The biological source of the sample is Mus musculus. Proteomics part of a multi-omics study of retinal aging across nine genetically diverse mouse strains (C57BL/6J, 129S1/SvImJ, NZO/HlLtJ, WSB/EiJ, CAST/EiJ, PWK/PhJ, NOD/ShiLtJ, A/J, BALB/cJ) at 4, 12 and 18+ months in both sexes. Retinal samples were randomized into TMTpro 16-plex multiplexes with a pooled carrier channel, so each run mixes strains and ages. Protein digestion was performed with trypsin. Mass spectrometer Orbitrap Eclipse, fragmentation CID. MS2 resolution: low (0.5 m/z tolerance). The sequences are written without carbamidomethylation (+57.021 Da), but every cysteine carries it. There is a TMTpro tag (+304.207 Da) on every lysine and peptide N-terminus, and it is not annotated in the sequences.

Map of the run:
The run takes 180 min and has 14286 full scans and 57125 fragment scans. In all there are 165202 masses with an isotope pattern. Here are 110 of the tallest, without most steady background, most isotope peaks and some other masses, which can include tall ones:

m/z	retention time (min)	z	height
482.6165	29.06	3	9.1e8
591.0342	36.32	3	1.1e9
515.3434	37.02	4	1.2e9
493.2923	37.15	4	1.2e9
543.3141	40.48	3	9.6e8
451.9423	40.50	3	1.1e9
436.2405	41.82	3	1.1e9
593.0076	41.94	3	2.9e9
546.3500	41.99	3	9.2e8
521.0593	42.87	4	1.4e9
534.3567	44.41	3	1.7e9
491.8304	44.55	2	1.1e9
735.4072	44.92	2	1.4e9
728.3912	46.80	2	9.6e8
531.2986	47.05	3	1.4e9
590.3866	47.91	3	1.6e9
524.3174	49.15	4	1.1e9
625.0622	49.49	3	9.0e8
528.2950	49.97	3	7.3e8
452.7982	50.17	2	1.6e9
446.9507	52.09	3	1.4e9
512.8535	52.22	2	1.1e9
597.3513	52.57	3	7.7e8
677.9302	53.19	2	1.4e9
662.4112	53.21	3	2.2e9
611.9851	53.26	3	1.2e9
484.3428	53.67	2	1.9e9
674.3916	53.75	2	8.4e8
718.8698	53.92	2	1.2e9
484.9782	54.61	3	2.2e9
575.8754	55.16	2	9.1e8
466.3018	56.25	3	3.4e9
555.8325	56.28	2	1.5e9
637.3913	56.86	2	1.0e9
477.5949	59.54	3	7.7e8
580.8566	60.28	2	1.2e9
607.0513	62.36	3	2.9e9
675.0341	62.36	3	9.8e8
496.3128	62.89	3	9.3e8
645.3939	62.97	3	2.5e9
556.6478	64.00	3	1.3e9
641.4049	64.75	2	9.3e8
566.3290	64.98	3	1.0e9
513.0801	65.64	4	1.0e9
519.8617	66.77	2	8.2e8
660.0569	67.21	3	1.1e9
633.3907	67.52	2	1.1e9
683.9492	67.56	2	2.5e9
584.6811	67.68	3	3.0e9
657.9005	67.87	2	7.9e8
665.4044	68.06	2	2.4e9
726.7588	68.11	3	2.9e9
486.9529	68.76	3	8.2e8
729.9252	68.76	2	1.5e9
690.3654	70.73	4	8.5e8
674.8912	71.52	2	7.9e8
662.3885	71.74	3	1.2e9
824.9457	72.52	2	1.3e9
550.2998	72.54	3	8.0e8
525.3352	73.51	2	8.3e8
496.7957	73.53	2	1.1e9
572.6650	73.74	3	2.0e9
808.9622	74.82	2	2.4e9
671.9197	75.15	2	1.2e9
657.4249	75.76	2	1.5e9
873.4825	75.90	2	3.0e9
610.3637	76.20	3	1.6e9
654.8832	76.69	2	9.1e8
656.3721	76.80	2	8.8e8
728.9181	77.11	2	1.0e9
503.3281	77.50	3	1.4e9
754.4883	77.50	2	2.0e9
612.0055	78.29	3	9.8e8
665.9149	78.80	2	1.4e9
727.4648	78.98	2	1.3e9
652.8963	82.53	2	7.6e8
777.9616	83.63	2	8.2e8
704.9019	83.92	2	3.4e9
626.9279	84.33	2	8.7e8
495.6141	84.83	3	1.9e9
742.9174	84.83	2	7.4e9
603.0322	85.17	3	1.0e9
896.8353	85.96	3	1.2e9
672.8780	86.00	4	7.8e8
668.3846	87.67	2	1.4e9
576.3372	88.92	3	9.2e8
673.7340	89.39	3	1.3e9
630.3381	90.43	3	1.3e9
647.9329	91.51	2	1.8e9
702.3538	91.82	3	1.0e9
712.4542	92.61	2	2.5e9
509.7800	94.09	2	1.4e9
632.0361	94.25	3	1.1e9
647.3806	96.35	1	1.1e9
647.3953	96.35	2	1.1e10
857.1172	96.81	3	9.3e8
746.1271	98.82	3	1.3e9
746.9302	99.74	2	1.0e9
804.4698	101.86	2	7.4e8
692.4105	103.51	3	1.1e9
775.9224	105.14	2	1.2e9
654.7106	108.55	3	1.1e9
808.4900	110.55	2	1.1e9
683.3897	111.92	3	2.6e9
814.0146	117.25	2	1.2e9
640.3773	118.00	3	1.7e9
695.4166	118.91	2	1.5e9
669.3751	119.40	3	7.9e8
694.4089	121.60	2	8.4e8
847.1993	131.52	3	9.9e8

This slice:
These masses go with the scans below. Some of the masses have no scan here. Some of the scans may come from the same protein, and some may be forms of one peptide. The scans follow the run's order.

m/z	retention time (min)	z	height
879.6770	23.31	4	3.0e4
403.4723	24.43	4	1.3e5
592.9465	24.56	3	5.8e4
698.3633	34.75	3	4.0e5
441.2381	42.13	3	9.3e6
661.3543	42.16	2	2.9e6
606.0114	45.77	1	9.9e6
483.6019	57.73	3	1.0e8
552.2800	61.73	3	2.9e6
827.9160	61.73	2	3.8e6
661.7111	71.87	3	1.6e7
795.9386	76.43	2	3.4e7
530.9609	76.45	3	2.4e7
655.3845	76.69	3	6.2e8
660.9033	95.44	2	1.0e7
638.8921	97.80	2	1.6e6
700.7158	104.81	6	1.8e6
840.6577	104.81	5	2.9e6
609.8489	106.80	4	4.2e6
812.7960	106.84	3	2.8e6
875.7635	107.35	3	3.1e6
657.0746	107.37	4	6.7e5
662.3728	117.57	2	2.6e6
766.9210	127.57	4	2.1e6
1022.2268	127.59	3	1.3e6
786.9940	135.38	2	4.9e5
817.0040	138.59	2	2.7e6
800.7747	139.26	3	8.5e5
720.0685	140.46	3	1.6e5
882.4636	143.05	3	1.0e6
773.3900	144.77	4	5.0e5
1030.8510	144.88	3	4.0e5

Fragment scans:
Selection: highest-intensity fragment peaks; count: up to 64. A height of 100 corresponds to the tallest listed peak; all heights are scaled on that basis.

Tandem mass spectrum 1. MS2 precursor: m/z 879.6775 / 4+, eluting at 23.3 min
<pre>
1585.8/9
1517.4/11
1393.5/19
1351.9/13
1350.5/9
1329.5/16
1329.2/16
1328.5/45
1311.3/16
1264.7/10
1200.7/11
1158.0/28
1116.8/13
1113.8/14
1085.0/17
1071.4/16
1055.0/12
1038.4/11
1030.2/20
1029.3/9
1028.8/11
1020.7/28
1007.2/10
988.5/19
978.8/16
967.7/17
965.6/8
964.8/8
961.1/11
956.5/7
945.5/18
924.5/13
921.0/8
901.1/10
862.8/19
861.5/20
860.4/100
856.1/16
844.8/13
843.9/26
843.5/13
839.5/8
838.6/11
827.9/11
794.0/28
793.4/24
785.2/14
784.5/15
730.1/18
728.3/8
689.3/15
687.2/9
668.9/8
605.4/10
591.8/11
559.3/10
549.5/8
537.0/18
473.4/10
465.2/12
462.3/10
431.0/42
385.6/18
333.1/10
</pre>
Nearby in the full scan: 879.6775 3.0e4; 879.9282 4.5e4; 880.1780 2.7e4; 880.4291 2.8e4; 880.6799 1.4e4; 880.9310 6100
Call: QQQQQQQQQQSQQQSQQQQPQSSQGTR
Estimated confidence: 99%
Alternatives: none found
From: Protein kinase C binding protein 1 (Zmynd8, Q80Y82)
Assignments: 333.1 y3, 431.0 y8^2, 689.3 b3, 860.4 y8, 861.5 y8 M+1, 945.5 b5, 964.8 b13^2, 988.5 y9, 1029.3 b14^2, 1030.2 y18^2, 1158.0 y20^2, 1200.7 b17^2, 1264.7 b18^2, 1328.5 b19^2, 1350.5 y23^2, 1585.8 b10

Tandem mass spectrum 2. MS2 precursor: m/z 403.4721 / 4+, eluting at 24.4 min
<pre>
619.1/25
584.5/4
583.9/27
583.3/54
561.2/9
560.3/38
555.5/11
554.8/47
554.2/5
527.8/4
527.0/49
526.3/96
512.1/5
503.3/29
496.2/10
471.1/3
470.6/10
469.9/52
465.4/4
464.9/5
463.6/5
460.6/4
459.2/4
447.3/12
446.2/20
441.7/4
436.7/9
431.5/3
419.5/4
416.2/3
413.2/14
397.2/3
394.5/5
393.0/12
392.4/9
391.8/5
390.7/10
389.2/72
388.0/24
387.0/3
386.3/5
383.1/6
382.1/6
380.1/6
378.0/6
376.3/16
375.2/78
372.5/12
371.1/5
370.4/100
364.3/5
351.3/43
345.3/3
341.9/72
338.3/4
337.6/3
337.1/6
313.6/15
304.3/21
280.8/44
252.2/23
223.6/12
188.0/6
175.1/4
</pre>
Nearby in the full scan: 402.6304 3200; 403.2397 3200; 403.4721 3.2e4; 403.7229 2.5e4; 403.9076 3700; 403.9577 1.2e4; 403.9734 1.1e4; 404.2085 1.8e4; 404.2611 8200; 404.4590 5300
Call: GRHEPGLGGAAER
Estimated confidence: 99%
Alternatives: none found
From: Telomeric repeat-binding factor 2 (Terf2, O35144)
Assignments: 175.1 y1, 252.2 y5^2, 280.8 y6^2, 304.3 y2, 351.3 b7^3, 370.4 b8^3, 375.2 y3, 376.3 y3 M+1, 389.2 b9^3, 393.0 b4^2, 413.2 b10^3, 446.2 y4, 469.9 b6^2, 503.3 y5, 526.3 b7^2, 554.8 b8^2, 560.3 y6, 561.2 y6 M+1, 583.3 b9^2, 619.1 b10^2

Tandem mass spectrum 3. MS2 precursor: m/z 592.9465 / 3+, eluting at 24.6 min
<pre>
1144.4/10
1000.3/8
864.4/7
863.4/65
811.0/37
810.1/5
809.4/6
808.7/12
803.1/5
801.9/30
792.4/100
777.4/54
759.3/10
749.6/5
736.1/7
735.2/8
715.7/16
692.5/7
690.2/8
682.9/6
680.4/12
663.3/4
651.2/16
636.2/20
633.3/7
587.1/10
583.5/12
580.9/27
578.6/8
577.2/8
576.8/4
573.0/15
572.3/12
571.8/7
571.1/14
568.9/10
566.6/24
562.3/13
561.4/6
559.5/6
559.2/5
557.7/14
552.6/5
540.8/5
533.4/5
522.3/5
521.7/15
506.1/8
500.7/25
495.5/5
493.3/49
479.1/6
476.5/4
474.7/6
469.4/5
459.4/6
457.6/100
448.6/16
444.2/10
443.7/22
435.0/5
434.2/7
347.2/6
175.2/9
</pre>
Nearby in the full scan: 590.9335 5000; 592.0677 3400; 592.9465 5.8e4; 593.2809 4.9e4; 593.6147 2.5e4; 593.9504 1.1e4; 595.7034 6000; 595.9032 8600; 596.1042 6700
Call: EQAGSHAGVCEGDR
Estimated confidence: 99%
Alternatives: none found
From: Isoform 2 of SH2B adapter protein 1 (Sh2b1, Q91ZM2-2)
Assignments: 175.2 y1, 347.2 y3, 434.2 b1, 448.6 y13^3, 457.6 b6^2, 493.3 b7^2, 500.7 y9^2, 521.7 b8^2, 562.3 b2, 571.1 b9^2, 573.0 y11^2, 587.1 precursor-H2O^3, 633.3 b3, 636.2 y5, 651.2 b10^2, 663.3 y13-H2O^2, 690.2 b4, 715.7 b11^2, 777.4 b5, 792.4 y7, 801.9 b13^2, 863.4 y8, 864.4 y8 M+1, 1144.4 y11

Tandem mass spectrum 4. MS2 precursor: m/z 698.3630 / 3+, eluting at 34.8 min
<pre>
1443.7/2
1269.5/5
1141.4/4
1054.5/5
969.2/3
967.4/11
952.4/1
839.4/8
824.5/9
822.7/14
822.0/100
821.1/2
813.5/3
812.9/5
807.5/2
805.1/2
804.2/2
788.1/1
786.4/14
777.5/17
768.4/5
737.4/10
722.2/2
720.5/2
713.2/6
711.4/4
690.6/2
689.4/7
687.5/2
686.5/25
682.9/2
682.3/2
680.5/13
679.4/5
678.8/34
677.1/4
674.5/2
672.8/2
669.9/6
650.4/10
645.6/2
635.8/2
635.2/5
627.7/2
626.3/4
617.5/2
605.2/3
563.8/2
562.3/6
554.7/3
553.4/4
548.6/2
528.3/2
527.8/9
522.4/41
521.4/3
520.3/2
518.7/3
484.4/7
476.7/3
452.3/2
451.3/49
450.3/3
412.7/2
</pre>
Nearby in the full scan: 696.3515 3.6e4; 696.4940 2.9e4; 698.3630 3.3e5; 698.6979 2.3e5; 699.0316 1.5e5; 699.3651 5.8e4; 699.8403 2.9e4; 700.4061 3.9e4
Call: ENYQQSSQSSQAK
Estimated confidence: 99%
Alternatives: none found
From: BBSome complex member BBS7 (Bbs7, Q8K2G4)
Assignments: 451.3 y1, 452.3 y1 M+1, 476.7 y6^2, 522.4 y2, 527.8 b6^2, 562.3 b7-H2O^2, 563.8 y8^2, 626.3 b8-H2O^2, 635.2 b8^2, 650.4 y3, 669.9 b9-H2O^2, 678.8 b9^2, 711.4 b3, 737.4 y4, 777.5 b11-H2O^2, 786.4 b11^2, 812.9 b12-H2O^2, 822.0 b12^2, 824.5 y5, 839.4 b4, 967.4 b5, 1054.5 b6, 1269.5 b8, 1443.7 b10

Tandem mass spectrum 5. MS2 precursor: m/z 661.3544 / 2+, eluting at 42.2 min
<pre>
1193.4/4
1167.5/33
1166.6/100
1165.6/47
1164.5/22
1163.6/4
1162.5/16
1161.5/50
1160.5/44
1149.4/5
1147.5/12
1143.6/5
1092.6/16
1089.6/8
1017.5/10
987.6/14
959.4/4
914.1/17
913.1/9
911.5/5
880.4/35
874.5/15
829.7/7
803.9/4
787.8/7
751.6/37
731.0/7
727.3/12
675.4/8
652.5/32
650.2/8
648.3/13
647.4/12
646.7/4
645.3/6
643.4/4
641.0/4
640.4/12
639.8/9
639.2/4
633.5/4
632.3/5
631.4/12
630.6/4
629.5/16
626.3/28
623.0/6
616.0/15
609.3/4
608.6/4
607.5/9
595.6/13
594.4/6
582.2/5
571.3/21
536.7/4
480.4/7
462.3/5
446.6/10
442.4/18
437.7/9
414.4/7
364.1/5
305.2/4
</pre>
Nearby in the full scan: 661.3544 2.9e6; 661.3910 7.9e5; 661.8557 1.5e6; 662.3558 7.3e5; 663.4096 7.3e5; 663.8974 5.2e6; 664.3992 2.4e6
Call: HEGVFICR
Estimated confidence: 99%
Alternatives: none found
From: rRNA 2'-O-methyltransferase fibrillarin (Fbl, P35550)
Assignments: 414.4 a1, 437.7 b5^2, 442.4 b1, 571.3 b2, 652.5 precursor-H2O^2, 727.3 b4, 751.6 y6, 874.5 b5, 880.4 y7, 987.6 b6, 1147.5 b7

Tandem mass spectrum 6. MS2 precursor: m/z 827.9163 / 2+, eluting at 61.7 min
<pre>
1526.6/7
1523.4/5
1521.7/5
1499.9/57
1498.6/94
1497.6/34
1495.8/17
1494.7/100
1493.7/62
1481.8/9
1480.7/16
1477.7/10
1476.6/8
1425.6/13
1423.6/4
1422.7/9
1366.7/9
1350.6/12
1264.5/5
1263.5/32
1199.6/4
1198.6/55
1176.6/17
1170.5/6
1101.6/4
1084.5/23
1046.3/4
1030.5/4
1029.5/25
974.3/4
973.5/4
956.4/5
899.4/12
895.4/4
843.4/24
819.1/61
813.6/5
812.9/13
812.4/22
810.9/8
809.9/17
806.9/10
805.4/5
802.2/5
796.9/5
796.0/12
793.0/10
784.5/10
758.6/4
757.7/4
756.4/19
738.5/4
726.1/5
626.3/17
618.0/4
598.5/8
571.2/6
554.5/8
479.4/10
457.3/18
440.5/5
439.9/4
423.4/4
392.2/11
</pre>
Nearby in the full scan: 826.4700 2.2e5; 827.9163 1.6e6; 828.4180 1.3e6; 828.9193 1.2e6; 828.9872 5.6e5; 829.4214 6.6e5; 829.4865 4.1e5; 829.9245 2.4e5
Call: SSFWSGQNPANR
Estimated confidence: 99%
Alternatives: none found
From: ABC transporter A subfamily member, A8a (Abca8a, A4PBQ7)
Assignments: 392.2 b1, 457.3 y4, 479.4 b2, 571.2 y5, 626.3 b3, 756.4 y7, 812.4 b4, 819.1 precursor-H2O^2, 843.4 y8, 899.4 b5, 956.4 b6, 1029.5 y9, 1030.5 y9 M+1, 1084.5 b7, 1170.5 a8, 1176.6 y10, 1198.6 b8, 1199.6 b8 M+1, 1263.5 y11, 1264.5 y11 M+1, 1366.7 b10, 1480.7 b11, 1481.8 b11 M+1

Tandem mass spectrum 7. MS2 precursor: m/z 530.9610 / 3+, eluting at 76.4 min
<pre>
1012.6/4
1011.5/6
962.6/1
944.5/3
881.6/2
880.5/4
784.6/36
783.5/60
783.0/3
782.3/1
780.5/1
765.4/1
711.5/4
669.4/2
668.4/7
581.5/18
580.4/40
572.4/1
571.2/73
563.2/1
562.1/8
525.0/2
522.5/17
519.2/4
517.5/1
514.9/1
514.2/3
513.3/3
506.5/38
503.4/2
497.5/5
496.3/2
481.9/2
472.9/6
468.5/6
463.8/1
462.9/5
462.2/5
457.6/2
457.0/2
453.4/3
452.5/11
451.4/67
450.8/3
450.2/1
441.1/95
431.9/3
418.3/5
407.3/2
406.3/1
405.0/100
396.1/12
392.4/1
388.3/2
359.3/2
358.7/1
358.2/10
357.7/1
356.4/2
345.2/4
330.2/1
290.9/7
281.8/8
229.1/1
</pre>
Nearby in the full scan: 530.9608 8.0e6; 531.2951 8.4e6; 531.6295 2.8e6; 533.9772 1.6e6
Call: YLSDPMEK
Estimated confidence: 99%
Alternatives: none found
From: Synaptoporin (Synpr, Q8BGN8)
Assignments: 290.9 y2^2, 396.1 y4-H2O^2, 405.0 y4^2, 431.9 b5-H2O^2, 441.1 b5^2, 451.4 y1, 452.5 y1 M+1, 462.2 y5^2, 506.5 b6^2, 571.2 b7^2, 580.4 y2, 668.4 b3, 669.4 b3 M+1, 711.5 y3, 783.5 b4, 784.6 b4 M+1, 880.5 b5, 881.6 b5 M+1, 1011.5 b6, 1012.6 b6 M+1

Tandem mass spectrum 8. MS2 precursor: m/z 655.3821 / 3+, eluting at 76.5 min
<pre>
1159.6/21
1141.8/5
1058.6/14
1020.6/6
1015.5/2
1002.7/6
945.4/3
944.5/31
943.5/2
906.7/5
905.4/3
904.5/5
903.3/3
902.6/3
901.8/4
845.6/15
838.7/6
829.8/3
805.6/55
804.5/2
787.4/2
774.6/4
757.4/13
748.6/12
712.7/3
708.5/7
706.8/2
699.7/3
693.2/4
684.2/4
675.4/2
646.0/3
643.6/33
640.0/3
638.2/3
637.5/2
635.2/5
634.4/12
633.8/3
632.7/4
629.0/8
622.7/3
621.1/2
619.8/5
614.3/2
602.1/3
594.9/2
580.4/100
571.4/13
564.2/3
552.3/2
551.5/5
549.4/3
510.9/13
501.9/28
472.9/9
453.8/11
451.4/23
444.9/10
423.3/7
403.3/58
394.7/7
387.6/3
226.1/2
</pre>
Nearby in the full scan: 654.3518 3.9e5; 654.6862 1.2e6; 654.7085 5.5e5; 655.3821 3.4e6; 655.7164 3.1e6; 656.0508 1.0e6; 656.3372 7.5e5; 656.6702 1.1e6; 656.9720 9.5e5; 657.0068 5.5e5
Call: LELGGAVNTPQEK
Estimated confidence: 99%
Alternatives: none found
From: BBSome complex member BBS7 (Bbs7, Q8K2G4)
Assignments: 403.3 y4^2, 423.3 b6^2, 451.4 y1, 453.8 y5^2, 472.9 b7^2, 501.9 y6-H2O^2, 510.9 y6^2, 571.4 b9-H2O^2, 580.4 y2, 629.0 b10^2, 708.5 y3, 748.6 b12-H2O^2, 757.4 b12^2, 774.6 b5, 805.6 y4, 845.6 b6, 906.7 y5, 944.5 b7, 945.4 b7 M+1, 1020.6 y6, 1058.6 b8, 1141.8 b9-H2O, 1159.6 b9

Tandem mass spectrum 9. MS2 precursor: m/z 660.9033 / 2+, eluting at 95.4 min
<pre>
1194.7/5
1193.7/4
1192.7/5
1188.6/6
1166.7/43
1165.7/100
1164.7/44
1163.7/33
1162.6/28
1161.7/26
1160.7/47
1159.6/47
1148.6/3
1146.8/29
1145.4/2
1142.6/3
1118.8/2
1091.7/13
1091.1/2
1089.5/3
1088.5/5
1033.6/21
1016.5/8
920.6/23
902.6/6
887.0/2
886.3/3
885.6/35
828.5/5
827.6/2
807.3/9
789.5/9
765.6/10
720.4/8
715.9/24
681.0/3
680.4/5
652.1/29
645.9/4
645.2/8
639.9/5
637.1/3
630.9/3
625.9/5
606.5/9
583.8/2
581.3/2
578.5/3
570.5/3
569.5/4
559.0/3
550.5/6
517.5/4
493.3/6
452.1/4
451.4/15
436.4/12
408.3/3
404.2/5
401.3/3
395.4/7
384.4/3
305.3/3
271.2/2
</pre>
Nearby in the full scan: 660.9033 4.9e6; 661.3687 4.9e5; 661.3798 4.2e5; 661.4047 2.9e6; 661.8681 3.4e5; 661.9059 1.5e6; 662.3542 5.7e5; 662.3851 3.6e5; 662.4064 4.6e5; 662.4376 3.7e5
Call: MGINSILLR
Estimated confidence: 99%
Alternatives: none found
From: Novel acetylcholine receptor chaperone (Tmem35a, Q9D328)
Assignments: 271.2 y2-NH3, 384.4 y3-NH3, 401.3 y3, 408.3 a1, 436.4 b1, 493.3 b2, 578.5 a3, 606.5 b3, 652.1 precursor-H2O^2, 720.4 b4, 789.5 b5-H2O, 807.3 b5, 828.5 y7, 885.6 y8, 902.6 b6-H2O, 920.6 b6, 1016.5 b7-NH3, 1033.6 b7, 1146.8 b8

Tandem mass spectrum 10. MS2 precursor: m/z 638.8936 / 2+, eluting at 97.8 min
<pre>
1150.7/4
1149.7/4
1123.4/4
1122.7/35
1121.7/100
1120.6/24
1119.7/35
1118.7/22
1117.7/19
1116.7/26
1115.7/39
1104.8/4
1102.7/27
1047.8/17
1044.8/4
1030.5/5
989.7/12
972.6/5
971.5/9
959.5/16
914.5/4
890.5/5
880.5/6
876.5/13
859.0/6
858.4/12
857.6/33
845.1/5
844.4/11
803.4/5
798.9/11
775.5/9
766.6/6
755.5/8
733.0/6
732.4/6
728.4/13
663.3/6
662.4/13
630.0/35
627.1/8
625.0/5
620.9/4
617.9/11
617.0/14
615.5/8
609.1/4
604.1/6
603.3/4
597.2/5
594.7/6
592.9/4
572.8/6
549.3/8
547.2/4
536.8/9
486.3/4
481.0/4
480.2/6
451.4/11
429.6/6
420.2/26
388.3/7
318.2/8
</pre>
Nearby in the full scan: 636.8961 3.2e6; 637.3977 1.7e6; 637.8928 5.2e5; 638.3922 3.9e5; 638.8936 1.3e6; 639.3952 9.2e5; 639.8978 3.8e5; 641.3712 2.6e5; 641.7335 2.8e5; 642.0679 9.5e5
Call: DELLTIIR
Estimated confidence: 99%
Alternatives: none found
From: Guanylyl cyclase-activating protein 1 (Guca1a, P43081)
Assignments: 420.2 b1, 549.3 b2, 615.5 y5, 630.0 precursor-H2O^2, 662.4 b3, 663.3 b3 M+1, 728.4 y6, 775.5 b4, 857.6 y7, 876.5 b5, 971.5 b6-H2O, 972.6 b6-H2O M+1, 989.7 b6, 1102.7 b7

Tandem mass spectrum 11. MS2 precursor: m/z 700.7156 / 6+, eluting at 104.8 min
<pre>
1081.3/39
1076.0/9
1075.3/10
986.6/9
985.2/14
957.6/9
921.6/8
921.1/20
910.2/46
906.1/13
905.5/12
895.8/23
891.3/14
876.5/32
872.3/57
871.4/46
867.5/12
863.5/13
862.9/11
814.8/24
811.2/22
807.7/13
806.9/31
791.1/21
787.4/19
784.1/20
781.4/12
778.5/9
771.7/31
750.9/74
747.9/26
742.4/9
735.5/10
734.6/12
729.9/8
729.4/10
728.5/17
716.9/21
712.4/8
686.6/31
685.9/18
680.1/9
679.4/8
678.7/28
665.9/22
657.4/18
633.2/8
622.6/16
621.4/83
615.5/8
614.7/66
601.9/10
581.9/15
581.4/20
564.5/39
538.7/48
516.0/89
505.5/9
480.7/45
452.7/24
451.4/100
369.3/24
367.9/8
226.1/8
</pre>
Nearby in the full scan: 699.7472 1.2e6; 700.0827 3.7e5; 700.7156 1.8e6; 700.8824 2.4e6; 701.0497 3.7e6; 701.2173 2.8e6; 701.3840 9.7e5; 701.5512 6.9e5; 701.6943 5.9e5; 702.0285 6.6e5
Call: KPPVPLDWAEVQSQGEANADQQNEPQLGLK
Estimated confidence: 99%
Alternatives: none found
From: SUMO-activating enzyme subunit 2 (Uba2, Q9Z1F9)
Assignments: 367.9 y4^2, 369.3 b1^2, 451.4 y1, 480.7 y6^2, 516.0 b4^2, 564.5 y2, 621.4 y3, 622.6 y3 M+1, 678.7 b7^2, 729.9 y10^2, 734.6 y4, 771.7 b8^2, 871.4 b10^2, 921.1 b11^2, 985.2 b12^2

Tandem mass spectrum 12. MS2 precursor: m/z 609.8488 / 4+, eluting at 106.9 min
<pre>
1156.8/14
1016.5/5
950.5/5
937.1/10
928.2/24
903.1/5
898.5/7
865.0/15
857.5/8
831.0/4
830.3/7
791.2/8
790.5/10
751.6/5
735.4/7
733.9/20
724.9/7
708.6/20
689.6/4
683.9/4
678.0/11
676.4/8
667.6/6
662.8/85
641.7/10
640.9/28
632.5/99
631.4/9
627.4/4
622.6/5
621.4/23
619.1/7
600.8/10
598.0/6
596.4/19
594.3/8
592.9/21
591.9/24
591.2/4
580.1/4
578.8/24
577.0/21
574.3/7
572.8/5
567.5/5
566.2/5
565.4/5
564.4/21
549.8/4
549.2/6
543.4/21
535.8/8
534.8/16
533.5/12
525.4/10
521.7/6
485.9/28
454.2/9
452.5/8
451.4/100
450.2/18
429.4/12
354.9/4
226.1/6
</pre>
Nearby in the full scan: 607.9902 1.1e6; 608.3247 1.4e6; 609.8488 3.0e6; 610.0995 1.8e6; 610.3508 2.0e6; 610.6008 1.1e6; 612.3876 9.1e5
Call: GGNVPQLDAPISQFSGLK
Estimated confidence: 99%
Alternatives: none found
From: Calcium-dependent secretion activator 1 (Cadps, Q80TJ1)
Assignments: 354.9 y4^2, 429.4 b6^2, 451.4 y1, 452.5 y1 M+1, 533.5 b3, 543.4 b8^2, 564.4 y2, 565.4 y2 M+1, 578.8 b9^2, 621.4 y3, 622.6 y3 M+1, 627.4 b10^2, 632.5 b4, 640.9 y9^2, 676.4 y10^2, 683.9 b11^2, 708.6 y4, 733.9 y11^2, 790.5 y12^2, 857.5 b6, 865.0 b14^2, 903.1 y14^2, 928.2 b16-H2O^2, 937.1 b16^2, 1156.8 b9

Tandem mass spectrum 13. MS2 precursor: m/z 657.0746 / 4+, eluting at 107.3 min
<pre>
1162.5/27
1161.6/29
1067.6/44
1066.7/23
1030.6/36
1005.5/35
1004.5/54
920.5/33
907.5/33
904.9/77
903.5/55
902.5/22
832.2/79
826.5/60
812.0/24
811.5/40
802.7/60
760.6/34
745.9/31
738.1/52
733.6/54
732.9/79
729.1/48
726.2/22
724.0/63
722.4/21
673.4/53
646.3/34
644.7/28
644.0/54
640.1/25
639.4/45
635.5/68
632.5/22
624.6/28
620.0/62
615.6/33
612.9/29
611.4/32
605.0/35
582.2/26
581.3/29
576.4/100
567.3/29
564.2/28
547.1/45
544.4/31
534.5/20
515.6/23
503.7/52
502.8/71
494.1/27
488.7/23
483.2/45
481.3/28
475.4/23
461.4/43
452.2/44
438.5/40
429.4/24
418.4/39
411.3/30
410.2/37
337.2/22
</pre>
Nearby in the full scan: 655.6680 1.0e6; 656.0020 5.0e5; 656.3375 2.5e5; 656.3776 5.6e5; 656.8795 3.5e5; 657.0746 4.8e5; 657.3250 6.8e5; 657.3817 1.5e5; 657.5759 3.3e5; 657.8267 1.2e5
Call: LGPTSDEFGQQPSGPTSFNNQI
Estimated confidence: 90%
Alternatives: none found
From: Synaptoporin (Synpr, Q8BGN8)
Assignments: 418.4 b1, 475.4 b2, 544.4 a3, 635.5 y5, 673.4 b4, 722.4 y6, 732.9 b11^2, 760.6 b5, 920.5 y8, 1004.5 b7, 1005.5 b7 M+1, 1161.6 y11

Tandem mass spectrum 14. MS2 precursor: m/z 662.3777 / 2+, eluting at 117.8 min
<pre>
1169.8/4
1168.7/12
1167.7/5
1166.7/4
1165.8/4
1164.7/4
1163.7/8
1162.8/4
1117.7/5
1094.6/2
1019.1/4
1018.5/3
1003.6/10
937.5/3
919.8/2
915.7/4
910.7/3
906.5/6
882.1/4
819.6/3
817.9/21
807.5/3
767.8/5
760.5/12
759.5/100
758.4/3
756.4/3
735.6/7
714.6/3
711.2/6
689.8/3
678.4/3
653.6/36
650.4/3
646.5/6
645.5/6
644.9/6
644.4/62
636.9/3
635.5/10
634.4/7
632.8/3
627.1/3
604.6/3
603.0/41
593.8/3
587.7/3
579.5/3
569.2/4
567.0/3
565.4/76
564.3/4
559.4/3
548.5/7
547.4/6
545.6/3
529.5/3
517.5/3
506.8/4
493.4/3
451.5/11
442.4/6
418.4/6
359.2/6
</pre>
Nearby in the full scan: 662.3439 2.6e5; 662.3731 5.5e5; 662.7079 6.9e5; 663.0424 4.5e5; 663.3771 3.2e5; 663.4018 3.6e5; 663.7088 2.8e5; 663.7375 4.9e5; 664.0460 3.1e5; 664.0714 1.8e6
Call: IVEIPFNST
Estimated confidence: 99%
Alternatives: none found
From: Sodium/potassium-transporting ATPase subunit alpha-1 (Atp1a1, Q8VDN2)
Assignments: 418.4 b1, 517.5 b2, 547.4 y5-H2O, 565.4 y5, 646.5 b3, 653.6 precursor-H2O^2, 678.4 y6, 759.5 b4, 760.5 b4 M+1, 906.5 y8, 1003.6 b6, 1117.7 b7

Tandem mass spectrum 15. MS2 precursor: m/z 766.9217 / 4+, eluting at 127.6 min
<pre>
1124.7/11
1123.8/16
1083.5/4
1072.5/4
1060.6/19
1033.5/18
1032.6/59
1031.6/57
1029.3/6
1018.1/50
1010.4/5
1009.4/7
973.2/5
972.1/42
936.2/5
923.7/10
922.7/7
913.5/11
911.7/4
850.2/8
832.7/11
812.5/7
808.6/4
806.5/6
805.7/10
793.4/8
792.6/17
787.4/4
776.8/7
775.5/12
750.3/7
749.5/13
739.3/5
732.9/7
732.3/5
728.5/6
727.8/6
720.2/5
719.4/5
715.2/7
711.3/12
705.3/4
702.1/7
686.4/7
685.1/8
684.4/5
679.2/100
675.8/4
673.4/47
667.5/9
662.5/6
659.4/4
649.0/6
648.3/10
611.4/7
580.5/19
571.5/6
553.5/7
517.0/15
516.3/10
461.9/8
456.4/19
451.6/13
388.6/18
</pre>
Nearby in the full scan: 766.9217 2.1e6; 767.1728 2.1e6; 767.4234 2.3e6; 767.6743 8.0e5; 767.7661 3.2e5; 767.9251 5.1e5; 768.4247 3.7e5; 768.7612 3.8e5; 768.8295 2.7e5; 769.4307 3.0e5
Call: DLELFSNPFSFKPEYAPISVR
Estimated confidence: 90%
Alternatives: none found
From: EPM2A-interacting protein 1 (Epm2aip1, Q8VEH5)
Assignments: 388.6 b4^2, 456.4 y4-H2O, 516.3 y9^2 or b2-NH3, 553.5 y5-H2O, 571.5 y5, 648.3 y14^3, 662.5 b3, 775.5 b4, 792.6 b11-H2O^2, 805.7 y7, 806.5 y7 M+1, 922.7 b5, 1031.6 y9, 1123.8 b7, 1124.7 b7 M+1

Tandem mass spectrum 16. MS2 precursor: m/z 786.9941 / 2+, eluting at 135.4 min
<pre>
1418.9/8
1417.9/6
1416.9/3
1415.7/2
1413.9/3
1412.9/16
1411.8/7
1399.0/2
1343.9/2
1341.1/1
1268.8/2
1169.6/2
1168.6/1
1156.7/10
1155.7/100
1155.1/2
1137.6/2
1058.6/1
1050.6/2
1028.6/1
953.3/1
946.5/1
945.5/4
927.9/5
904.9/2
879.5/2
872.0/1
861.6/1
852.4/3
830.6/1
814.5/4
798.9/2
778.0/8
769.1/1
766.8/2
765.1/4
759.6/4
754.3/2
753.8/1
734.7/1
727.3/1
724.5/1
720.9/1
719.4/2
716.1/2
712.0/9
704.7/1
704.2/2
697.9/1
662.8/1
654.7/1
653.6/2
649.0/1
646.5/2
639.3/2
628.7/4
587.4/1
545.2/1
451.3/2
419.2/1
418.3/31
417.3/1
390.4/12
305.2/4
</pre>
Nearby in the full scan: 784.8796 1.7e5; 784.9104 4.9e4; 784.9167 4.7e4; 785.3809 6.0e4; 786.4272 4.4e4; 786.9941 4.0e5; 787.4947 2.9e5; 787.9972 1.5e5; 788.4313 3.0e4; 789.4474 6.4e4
Call: IPLWLTGSLLR
Estimated confidence: 99%
Alternatives: none found
From: Retinoid isomerohydrolase (Rpe65, Q91ZQ5)
Assignments: 390.4 a1, 418.3 b1, 419.2 b1 M+1, 628.7 b3, 759.6 y7, 778.0 precursor-H2O^2, 814.5 b4, 945.5 y8, 946.5 y8 M+1, 1155.7 y10, 1156.7 y10 M+1, 1268.8 b9-NH3

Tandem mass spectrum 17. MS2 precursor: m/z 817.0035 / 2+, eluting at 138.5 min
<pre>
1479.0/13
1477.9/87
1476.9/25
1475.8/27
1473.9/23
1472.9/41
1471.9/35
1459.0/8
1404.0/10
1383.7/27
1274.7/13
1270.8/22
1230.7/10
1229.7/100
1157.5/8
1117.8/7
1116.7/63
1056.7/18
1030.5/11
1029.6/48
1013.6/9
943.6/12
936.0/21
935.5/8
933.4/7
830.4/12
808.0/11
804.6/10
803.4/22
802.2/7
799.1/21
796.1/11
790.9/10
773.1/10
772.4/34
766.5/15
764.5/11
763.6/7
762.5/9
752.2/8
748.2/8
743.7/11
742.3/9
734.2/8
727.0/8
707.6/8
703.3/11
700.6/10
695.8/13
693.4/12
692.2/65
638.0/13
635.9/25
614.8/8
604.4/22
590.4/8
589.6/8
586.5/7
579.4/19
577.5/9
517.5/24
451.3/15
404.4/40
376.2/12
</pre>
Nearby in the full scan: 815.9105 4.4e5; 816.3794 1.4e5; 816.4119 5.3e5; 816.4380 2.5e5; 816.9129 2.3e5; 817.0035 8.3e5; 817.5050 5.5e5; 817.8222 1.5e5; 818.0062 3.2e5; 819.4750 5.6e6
Call: VLSPELLFALAR
Estimated confidence: 99%
Alternatives: none found
From: Fucose mutarotase (Fuom, Q8R2K1)
Assignments: 376.2 a1, 404.4 b1, 517.5 b2, 586.5 b3-H2O, 604.4 b3, 803.4 y7, 804.6 y7 M+1, 808.0 precursor-H2O^2, 830.4 b5, 943.6 b6, 1029.6 y9, 1030.5 y9 M+1, 1056.7 b7, 1116.7 y10, 1117.8 y10 M+1, 1229.7 y11, 1230.7 y11 M+1, 1274.7 b9, 1459.0 b11

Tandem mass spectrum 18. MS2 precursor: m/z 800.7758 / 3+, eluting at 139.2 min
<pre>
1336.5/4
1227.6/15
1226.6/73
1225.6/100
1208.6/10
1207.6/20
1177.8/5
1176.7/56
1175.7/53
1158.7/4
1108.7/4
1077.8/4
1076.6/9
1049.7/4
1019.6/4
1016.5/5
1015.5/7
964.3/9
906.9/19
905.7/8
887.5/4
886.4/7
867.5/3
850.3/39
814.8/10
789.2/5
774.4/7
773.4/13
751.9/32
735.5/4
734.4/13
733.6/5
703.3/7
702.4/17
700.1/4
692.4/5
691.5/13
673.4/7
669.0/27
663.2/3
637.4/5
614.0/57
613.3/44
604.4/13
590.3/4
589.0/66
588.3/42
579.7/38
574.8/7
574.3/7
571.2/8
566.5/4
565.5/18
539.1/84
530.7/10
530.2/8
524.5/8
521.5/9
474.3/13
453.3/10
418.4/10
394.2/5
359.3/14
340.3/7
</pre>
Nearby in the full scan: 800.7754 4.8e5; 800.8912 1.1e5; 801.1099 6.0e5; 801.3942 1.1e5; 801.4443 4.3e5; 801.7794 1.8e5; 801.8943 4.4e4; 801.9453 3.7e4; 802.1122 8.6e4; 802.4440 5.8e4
Call: ISWLTNGVPIEIALDDPSR
Estimated confidence: 99%
Alternatives: none found
From: Neuronal cell adhesion molecule (Nrcam, Q810U4)
Assignments: 359.3 y3, 418.4 b1, 453.3 b5^2, 474.3 y4, 571.2 y5-H2O, 604.4 y11-H2O^2, 613.3 y11^2, 673.4 b3-H2O, 691.5 b3, 692.4 b3 M+1, 702.4 y6, 703.3 y6 M+1, 773.4 y7, 774.4 y7 M+1, 814.8 b12^2, 850.3 b13^2, 886.4 y8, 905.7 b5, 906.9 b14^2, 964.3 b15^2, 1015.5 y9, 1016.5 y9 M+1, 1019.6 b6, 1076.6 b7, 1158.7 b8-NH3, 1175.7 b8, 1207.6 y11-H2O, 1208.6 y11-H2O M+1, 1225.6 y11, 1226.6 y11 M+1

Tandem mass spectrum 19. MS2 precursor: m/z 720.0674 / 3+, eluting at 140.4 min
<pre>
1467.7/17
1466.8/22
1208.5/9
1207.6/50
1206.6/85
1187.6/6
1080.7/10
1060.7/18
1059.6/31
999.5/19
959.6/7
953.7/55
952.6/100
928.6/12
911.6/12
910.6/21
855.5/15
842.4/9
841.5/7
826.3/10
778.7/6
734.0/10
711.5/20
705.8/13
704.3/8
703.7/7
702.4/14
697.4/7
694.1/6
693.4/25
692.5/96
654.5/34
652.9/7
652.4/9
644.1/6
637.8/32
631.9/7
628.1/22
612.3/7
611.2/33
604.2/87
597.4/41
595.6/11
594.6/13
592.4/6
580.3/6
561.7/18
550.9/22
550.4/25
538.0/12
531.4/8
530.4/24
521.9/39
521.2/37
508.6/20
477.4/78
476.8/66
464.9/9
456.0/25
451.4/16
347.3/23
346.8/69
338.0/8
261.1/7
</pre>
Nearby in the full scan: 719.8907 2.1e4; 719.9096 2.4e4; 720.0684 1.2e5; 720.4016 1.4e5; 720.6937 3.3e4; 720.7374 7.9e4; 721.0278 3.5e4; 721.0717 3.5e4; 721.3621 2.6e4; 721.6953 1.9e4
Call: FYLLSMFPYPSGK
Estimated confidence: 99%
Alternatives: none found
From: Probable leucine--tRNA ligase, mitochondrial (Lars2, Q8VDC0)
Assignments: 346.8 y4^2, 451.4 y1, 464.9 b5^2, 476.8 y6^2, 521.2 b6-H2O^2, 530.4 b6^2, 550.4 y7^2, 597.4 b2-H2O, 604.2 b7^2, 652.4 b8^2, 692.5 y4, 693.4 y4 M+1, 711.5 b3-NH3, 734.0 b9^2, 826.3 b11^2, 841.5 b4, 855.5 y5, 910.6 b5-H2O, 911.6 b5-H2O M+1, 928.6 b5, 952.6 y6, 953.7 y6 M+1, 1059.6 b6, 1060.7 b6 M+1, 1206.6 b7, 1207.6 b7 M+1, 1466.8 b9, 1467.7 b9 M+1

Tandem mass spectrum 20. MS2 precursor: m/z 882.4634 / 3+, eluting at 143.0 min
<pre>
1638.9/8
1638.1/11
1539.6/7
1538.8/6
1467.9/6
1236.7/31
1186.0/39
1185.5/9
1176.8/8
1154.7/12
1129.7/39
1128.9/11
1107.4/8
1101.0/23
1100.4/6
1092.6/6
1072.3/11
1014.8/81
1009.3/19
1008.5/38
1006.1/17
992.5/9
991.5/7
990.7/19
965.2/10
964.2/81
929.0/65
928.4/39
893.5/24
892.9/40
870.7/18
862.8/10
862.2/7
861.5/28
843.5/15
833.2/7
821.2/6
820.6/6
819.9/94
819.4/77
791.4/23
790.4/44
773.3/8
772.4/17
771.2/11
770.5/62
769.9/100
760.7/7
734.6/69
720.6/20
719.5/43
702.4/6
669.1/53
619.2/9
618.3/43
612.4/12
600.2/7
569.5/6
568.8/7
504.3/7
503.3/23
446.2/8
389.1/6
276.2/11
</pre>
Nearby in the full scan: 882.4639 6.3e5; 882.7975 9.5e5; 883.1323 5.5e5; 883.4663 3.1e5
Call: DQDLNTYSLLAVFAATDGGITR
Estimated confidence: 99%
Alternatives: none found
From: Voltage-dependent calcium channel subunit alpha-2/delta-2 (Cacna2d2, Q6PHS9)
Assignments: 276.2 y2, 389.1 y3, 446.2 y4, 503.3 y5, 504.3 y5 M+1, 600.2 y6-H2O, 618.3 y6, 619.2 y6 M+1, 702.4 y7-NH3, 719.5 y7, 720.6 y7 M+1, 734.6 b10^2, 769.9 b11^2, 772.4 y8-H2O, 773.3 y8-H2O M+1, 790.4 y8, 791.4 y8 M+1, 819.4 b12^2, 843.5 y9-H2O, 861.5 y9, 892.9 b13^2, 928.4 b14^2, 964.2 b15^2, 992.5 y19^2, 1008.5 y10, 1014.8 b16^2, 1072.3 b17^2, 1101.0 b18^2, 1128.9 b19^2, 1154.7 b7, 1176.8 b20-H2O^2, 1186.0 b20^2, 1467.9 b10, 1538.8 b11

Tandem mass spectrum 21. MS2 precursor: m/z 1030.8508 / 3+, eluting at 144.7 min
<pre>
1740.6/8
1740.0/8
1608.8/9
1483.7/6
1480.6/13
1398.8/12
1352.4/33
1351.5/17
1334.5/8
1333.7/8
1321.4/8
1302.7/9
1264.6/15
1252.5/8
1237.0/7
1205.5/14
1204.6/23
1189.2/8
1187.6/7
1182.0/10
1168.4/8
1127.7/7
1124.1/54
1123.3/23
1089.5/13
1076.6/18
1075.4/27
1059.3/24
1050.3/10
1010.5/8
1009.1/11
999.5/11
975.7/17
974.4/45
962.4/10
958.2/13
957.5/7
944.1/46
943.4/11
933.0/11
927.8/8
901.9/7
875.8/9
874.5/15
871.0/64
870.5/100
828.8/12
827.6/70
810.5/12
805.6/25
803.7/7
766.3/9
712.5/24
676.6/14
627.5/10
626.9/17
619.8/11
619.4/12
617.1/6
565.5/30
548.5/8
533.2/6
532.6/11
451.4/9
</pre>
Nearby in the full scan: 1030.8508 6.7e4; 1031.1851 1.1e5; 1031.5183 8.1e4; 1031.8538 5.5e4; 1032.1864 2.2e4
Call: NLSPSASQYVEQMFETFDFNK
Estimated confidence: 99%
Alternatives: none found
From: Guanylyl cyclase-activating protein 1 (Guca1a, P43081)
Assignments: 619.4 b3, 626.9 b9^2, 676.6 b10^2 or y8^2, 712.5 y3, 827.6 y4, 828.8 y4 M+1, 870.5 y11^2 or b13^2, 874.5 b6, 943.4 b7-H2O, 944.1 b14^2, 957.5 y5-NH3, 974.4 y5, 999.5 b15-H2O^2, 1059.3 b16^2, 1075.4 y6, 1089.5 b8, 1187.6 y7-NH3, 1204.6 y7, 1205.5 y7 M+1, 1237.0 y18^2, 1252.5 b9, 1333.7 y8-H2O or b10-H2O, 1351.5 y8 or b10, 1480.6 b11, 1608.8 b12

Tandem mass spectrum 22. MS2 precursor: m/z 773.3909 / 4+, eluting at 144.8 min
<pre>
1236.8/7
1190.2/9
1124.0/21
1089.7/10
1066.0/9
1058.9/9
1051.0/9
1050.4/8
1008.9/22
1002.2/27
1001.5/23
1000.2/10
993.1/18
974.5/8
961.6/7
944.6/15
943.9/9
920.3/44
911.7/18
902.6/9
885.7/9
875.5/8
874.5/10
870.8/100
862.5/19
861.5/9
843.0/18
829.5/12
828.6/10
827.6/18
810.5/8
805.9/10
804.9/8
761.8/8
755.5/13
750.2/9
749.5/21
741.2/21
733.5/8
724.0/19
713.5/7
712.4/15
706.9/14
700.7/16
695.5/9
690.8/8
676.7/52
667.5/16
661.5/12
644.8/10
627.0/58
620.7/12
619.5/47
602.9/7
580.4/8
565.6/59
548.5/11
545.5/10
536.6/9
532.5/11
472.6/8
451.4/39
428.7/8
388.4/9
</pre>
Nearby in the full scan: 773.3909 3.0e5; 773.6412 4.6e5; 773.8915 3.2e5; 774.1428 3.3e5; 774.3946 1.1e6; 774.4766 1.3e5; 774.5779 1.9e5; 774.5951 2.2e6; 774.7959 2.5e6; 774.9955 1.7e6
The same neutral mass as scan 21, in a different charge state and at about the same time. The peaks in common include scan 21's b3, b8, b9^2, y3, y4, y5 and y18^2.
Call: NLSPSASQYVEQMFETFDFNK
Estimated confidence: 99%
Alternatives: none found
From: Guanylyl cyclase-activating protein 1 (Guca1a, P43081)
Assignments: 451.4 y1, 532.5 b2, 565.6 y2, 602.9 y7^2, 619.5 b3, 627.0 b9^2, 676.7 b10^2, 695.5 y3-NH3, 712.4 y3, 713.5 y3 M+1, 741.2 b11^2, 804.9 b12^2, 805.9 y10^2, 810.5 y4-NH3, 827.6 y4, 828.6 y4 M+1, 861.5 b13-H2O^2 or y11-H2O^2, 870.8 y11^2 or b13^2, 920.3 y12^2, 961.6 b7, 974.5 y5, 1001.5 y13^2, 1008.9 b15^2, 1089.7 b8, 1190.2 b18^2, 1236.8 y18^2

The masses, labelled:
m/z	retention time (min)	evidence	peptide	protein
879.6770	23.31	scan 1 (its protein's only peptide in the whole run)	QQQQQQQQQQSQQQSQQQQPQSSQGTR	Zmynd8 (rests on one peptide)
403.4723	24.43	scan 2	GRHEPGLGGAAER	Terf2
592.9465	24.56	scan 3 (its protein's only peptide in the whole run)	EQAGSHAGVCEGDR	Sh2b1 (rests on one peptide)
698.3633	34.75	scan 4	ENYQQSSQSSQAK	Bbs7
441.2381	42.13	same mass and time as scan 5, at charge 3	HEGVFICR	Fbl
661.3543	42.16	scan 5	HEGVFICR	Fbl
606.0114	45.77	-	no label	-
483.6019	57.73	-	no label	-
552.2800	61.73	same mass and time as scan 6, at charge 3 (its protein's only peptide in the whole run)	SSFWSGQNPANR	Abca8a (rests on one peptide)
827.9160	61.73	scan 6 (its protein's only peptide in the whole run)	SSFWSGQNPANR	Abca8a (rests on one peptide)
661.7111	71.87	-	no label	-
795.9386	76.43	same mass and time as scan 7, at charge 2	YLSDPMEK	Synpr
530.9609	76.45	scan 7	YLSDPMEK	Synpr
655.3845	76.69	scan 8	LELGGAVNTPQEK	Bbs7
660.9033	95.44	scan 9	MGINSILLR	Tmem35a
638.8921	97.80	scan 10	DELLTIIR	Guca1a
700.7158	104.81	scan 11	KPPVPLDWAEVQSQGEANADQQNEPQLGLK	Uba2
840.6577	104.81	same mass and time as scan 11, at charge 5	KPPVPLDWAEVQSQGEANADQQNEPQLGLK	Uba2
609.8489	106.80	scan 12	GGNVPQLDAPISQFSGLK	Cadps
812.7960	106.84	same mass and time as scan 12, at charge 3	GGNVPQLDAPISQFSGLK	Cadps
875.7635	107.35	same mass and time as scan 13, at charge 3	LGPTSDEFGQQPSGPTSFNNQI	Synpr
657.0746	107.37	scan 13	LGPTSDEFGQQPSGPTSFNNQI	Synpr
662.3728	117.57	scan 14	IVEIPFNST	Atp1a1
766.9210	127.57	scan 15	DLELFSNPFSFKPEYAPISVR	Epm2aip1
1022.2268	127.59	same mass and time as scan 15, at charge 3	DLELFSNPFSFKPEYAPISVR	Epm2aip1
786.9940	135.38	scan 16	IPLWLTGSLLR	Rpe65
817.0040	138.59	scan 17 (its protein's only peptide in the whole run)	VLSPELLFALAR	Fuom (rests on one peptide)
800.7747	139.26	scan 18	ISWLTNGVPIEIALDDPSR	Nrcam
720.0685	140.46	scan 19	FYLLSMFPYPSGK	Lars2
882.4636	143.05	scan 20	DQDLNTYSLLAVFAATDGGITR	Cacna2d2
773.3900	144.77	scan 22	NLSPSASQYVEQMFETFDFNK	Guca1a
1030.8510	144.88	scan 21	NLSPSASQYVEQMFETFDFNK	Guca1a

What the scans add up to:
- Scans 4 and 8: 2 peptides of BBSome complex member BBS7 (Bbs7, Q8K2G4). These scans cover residues 69-81 and 361-373 of its 715 residues.
- Scans 7 and 13: 2 peptides of Synaptoporin (Synpr, Q8BGN8). These scans cover residues 210-217 and 244-265 of its 265 residues.
- Scans 10, 21 and 22: 2 peptides of Guanylyl cyclase-activating protein 1 (Guca1a, P43081). These scans cover residues 47-67 and 110-117 of its 202 residues.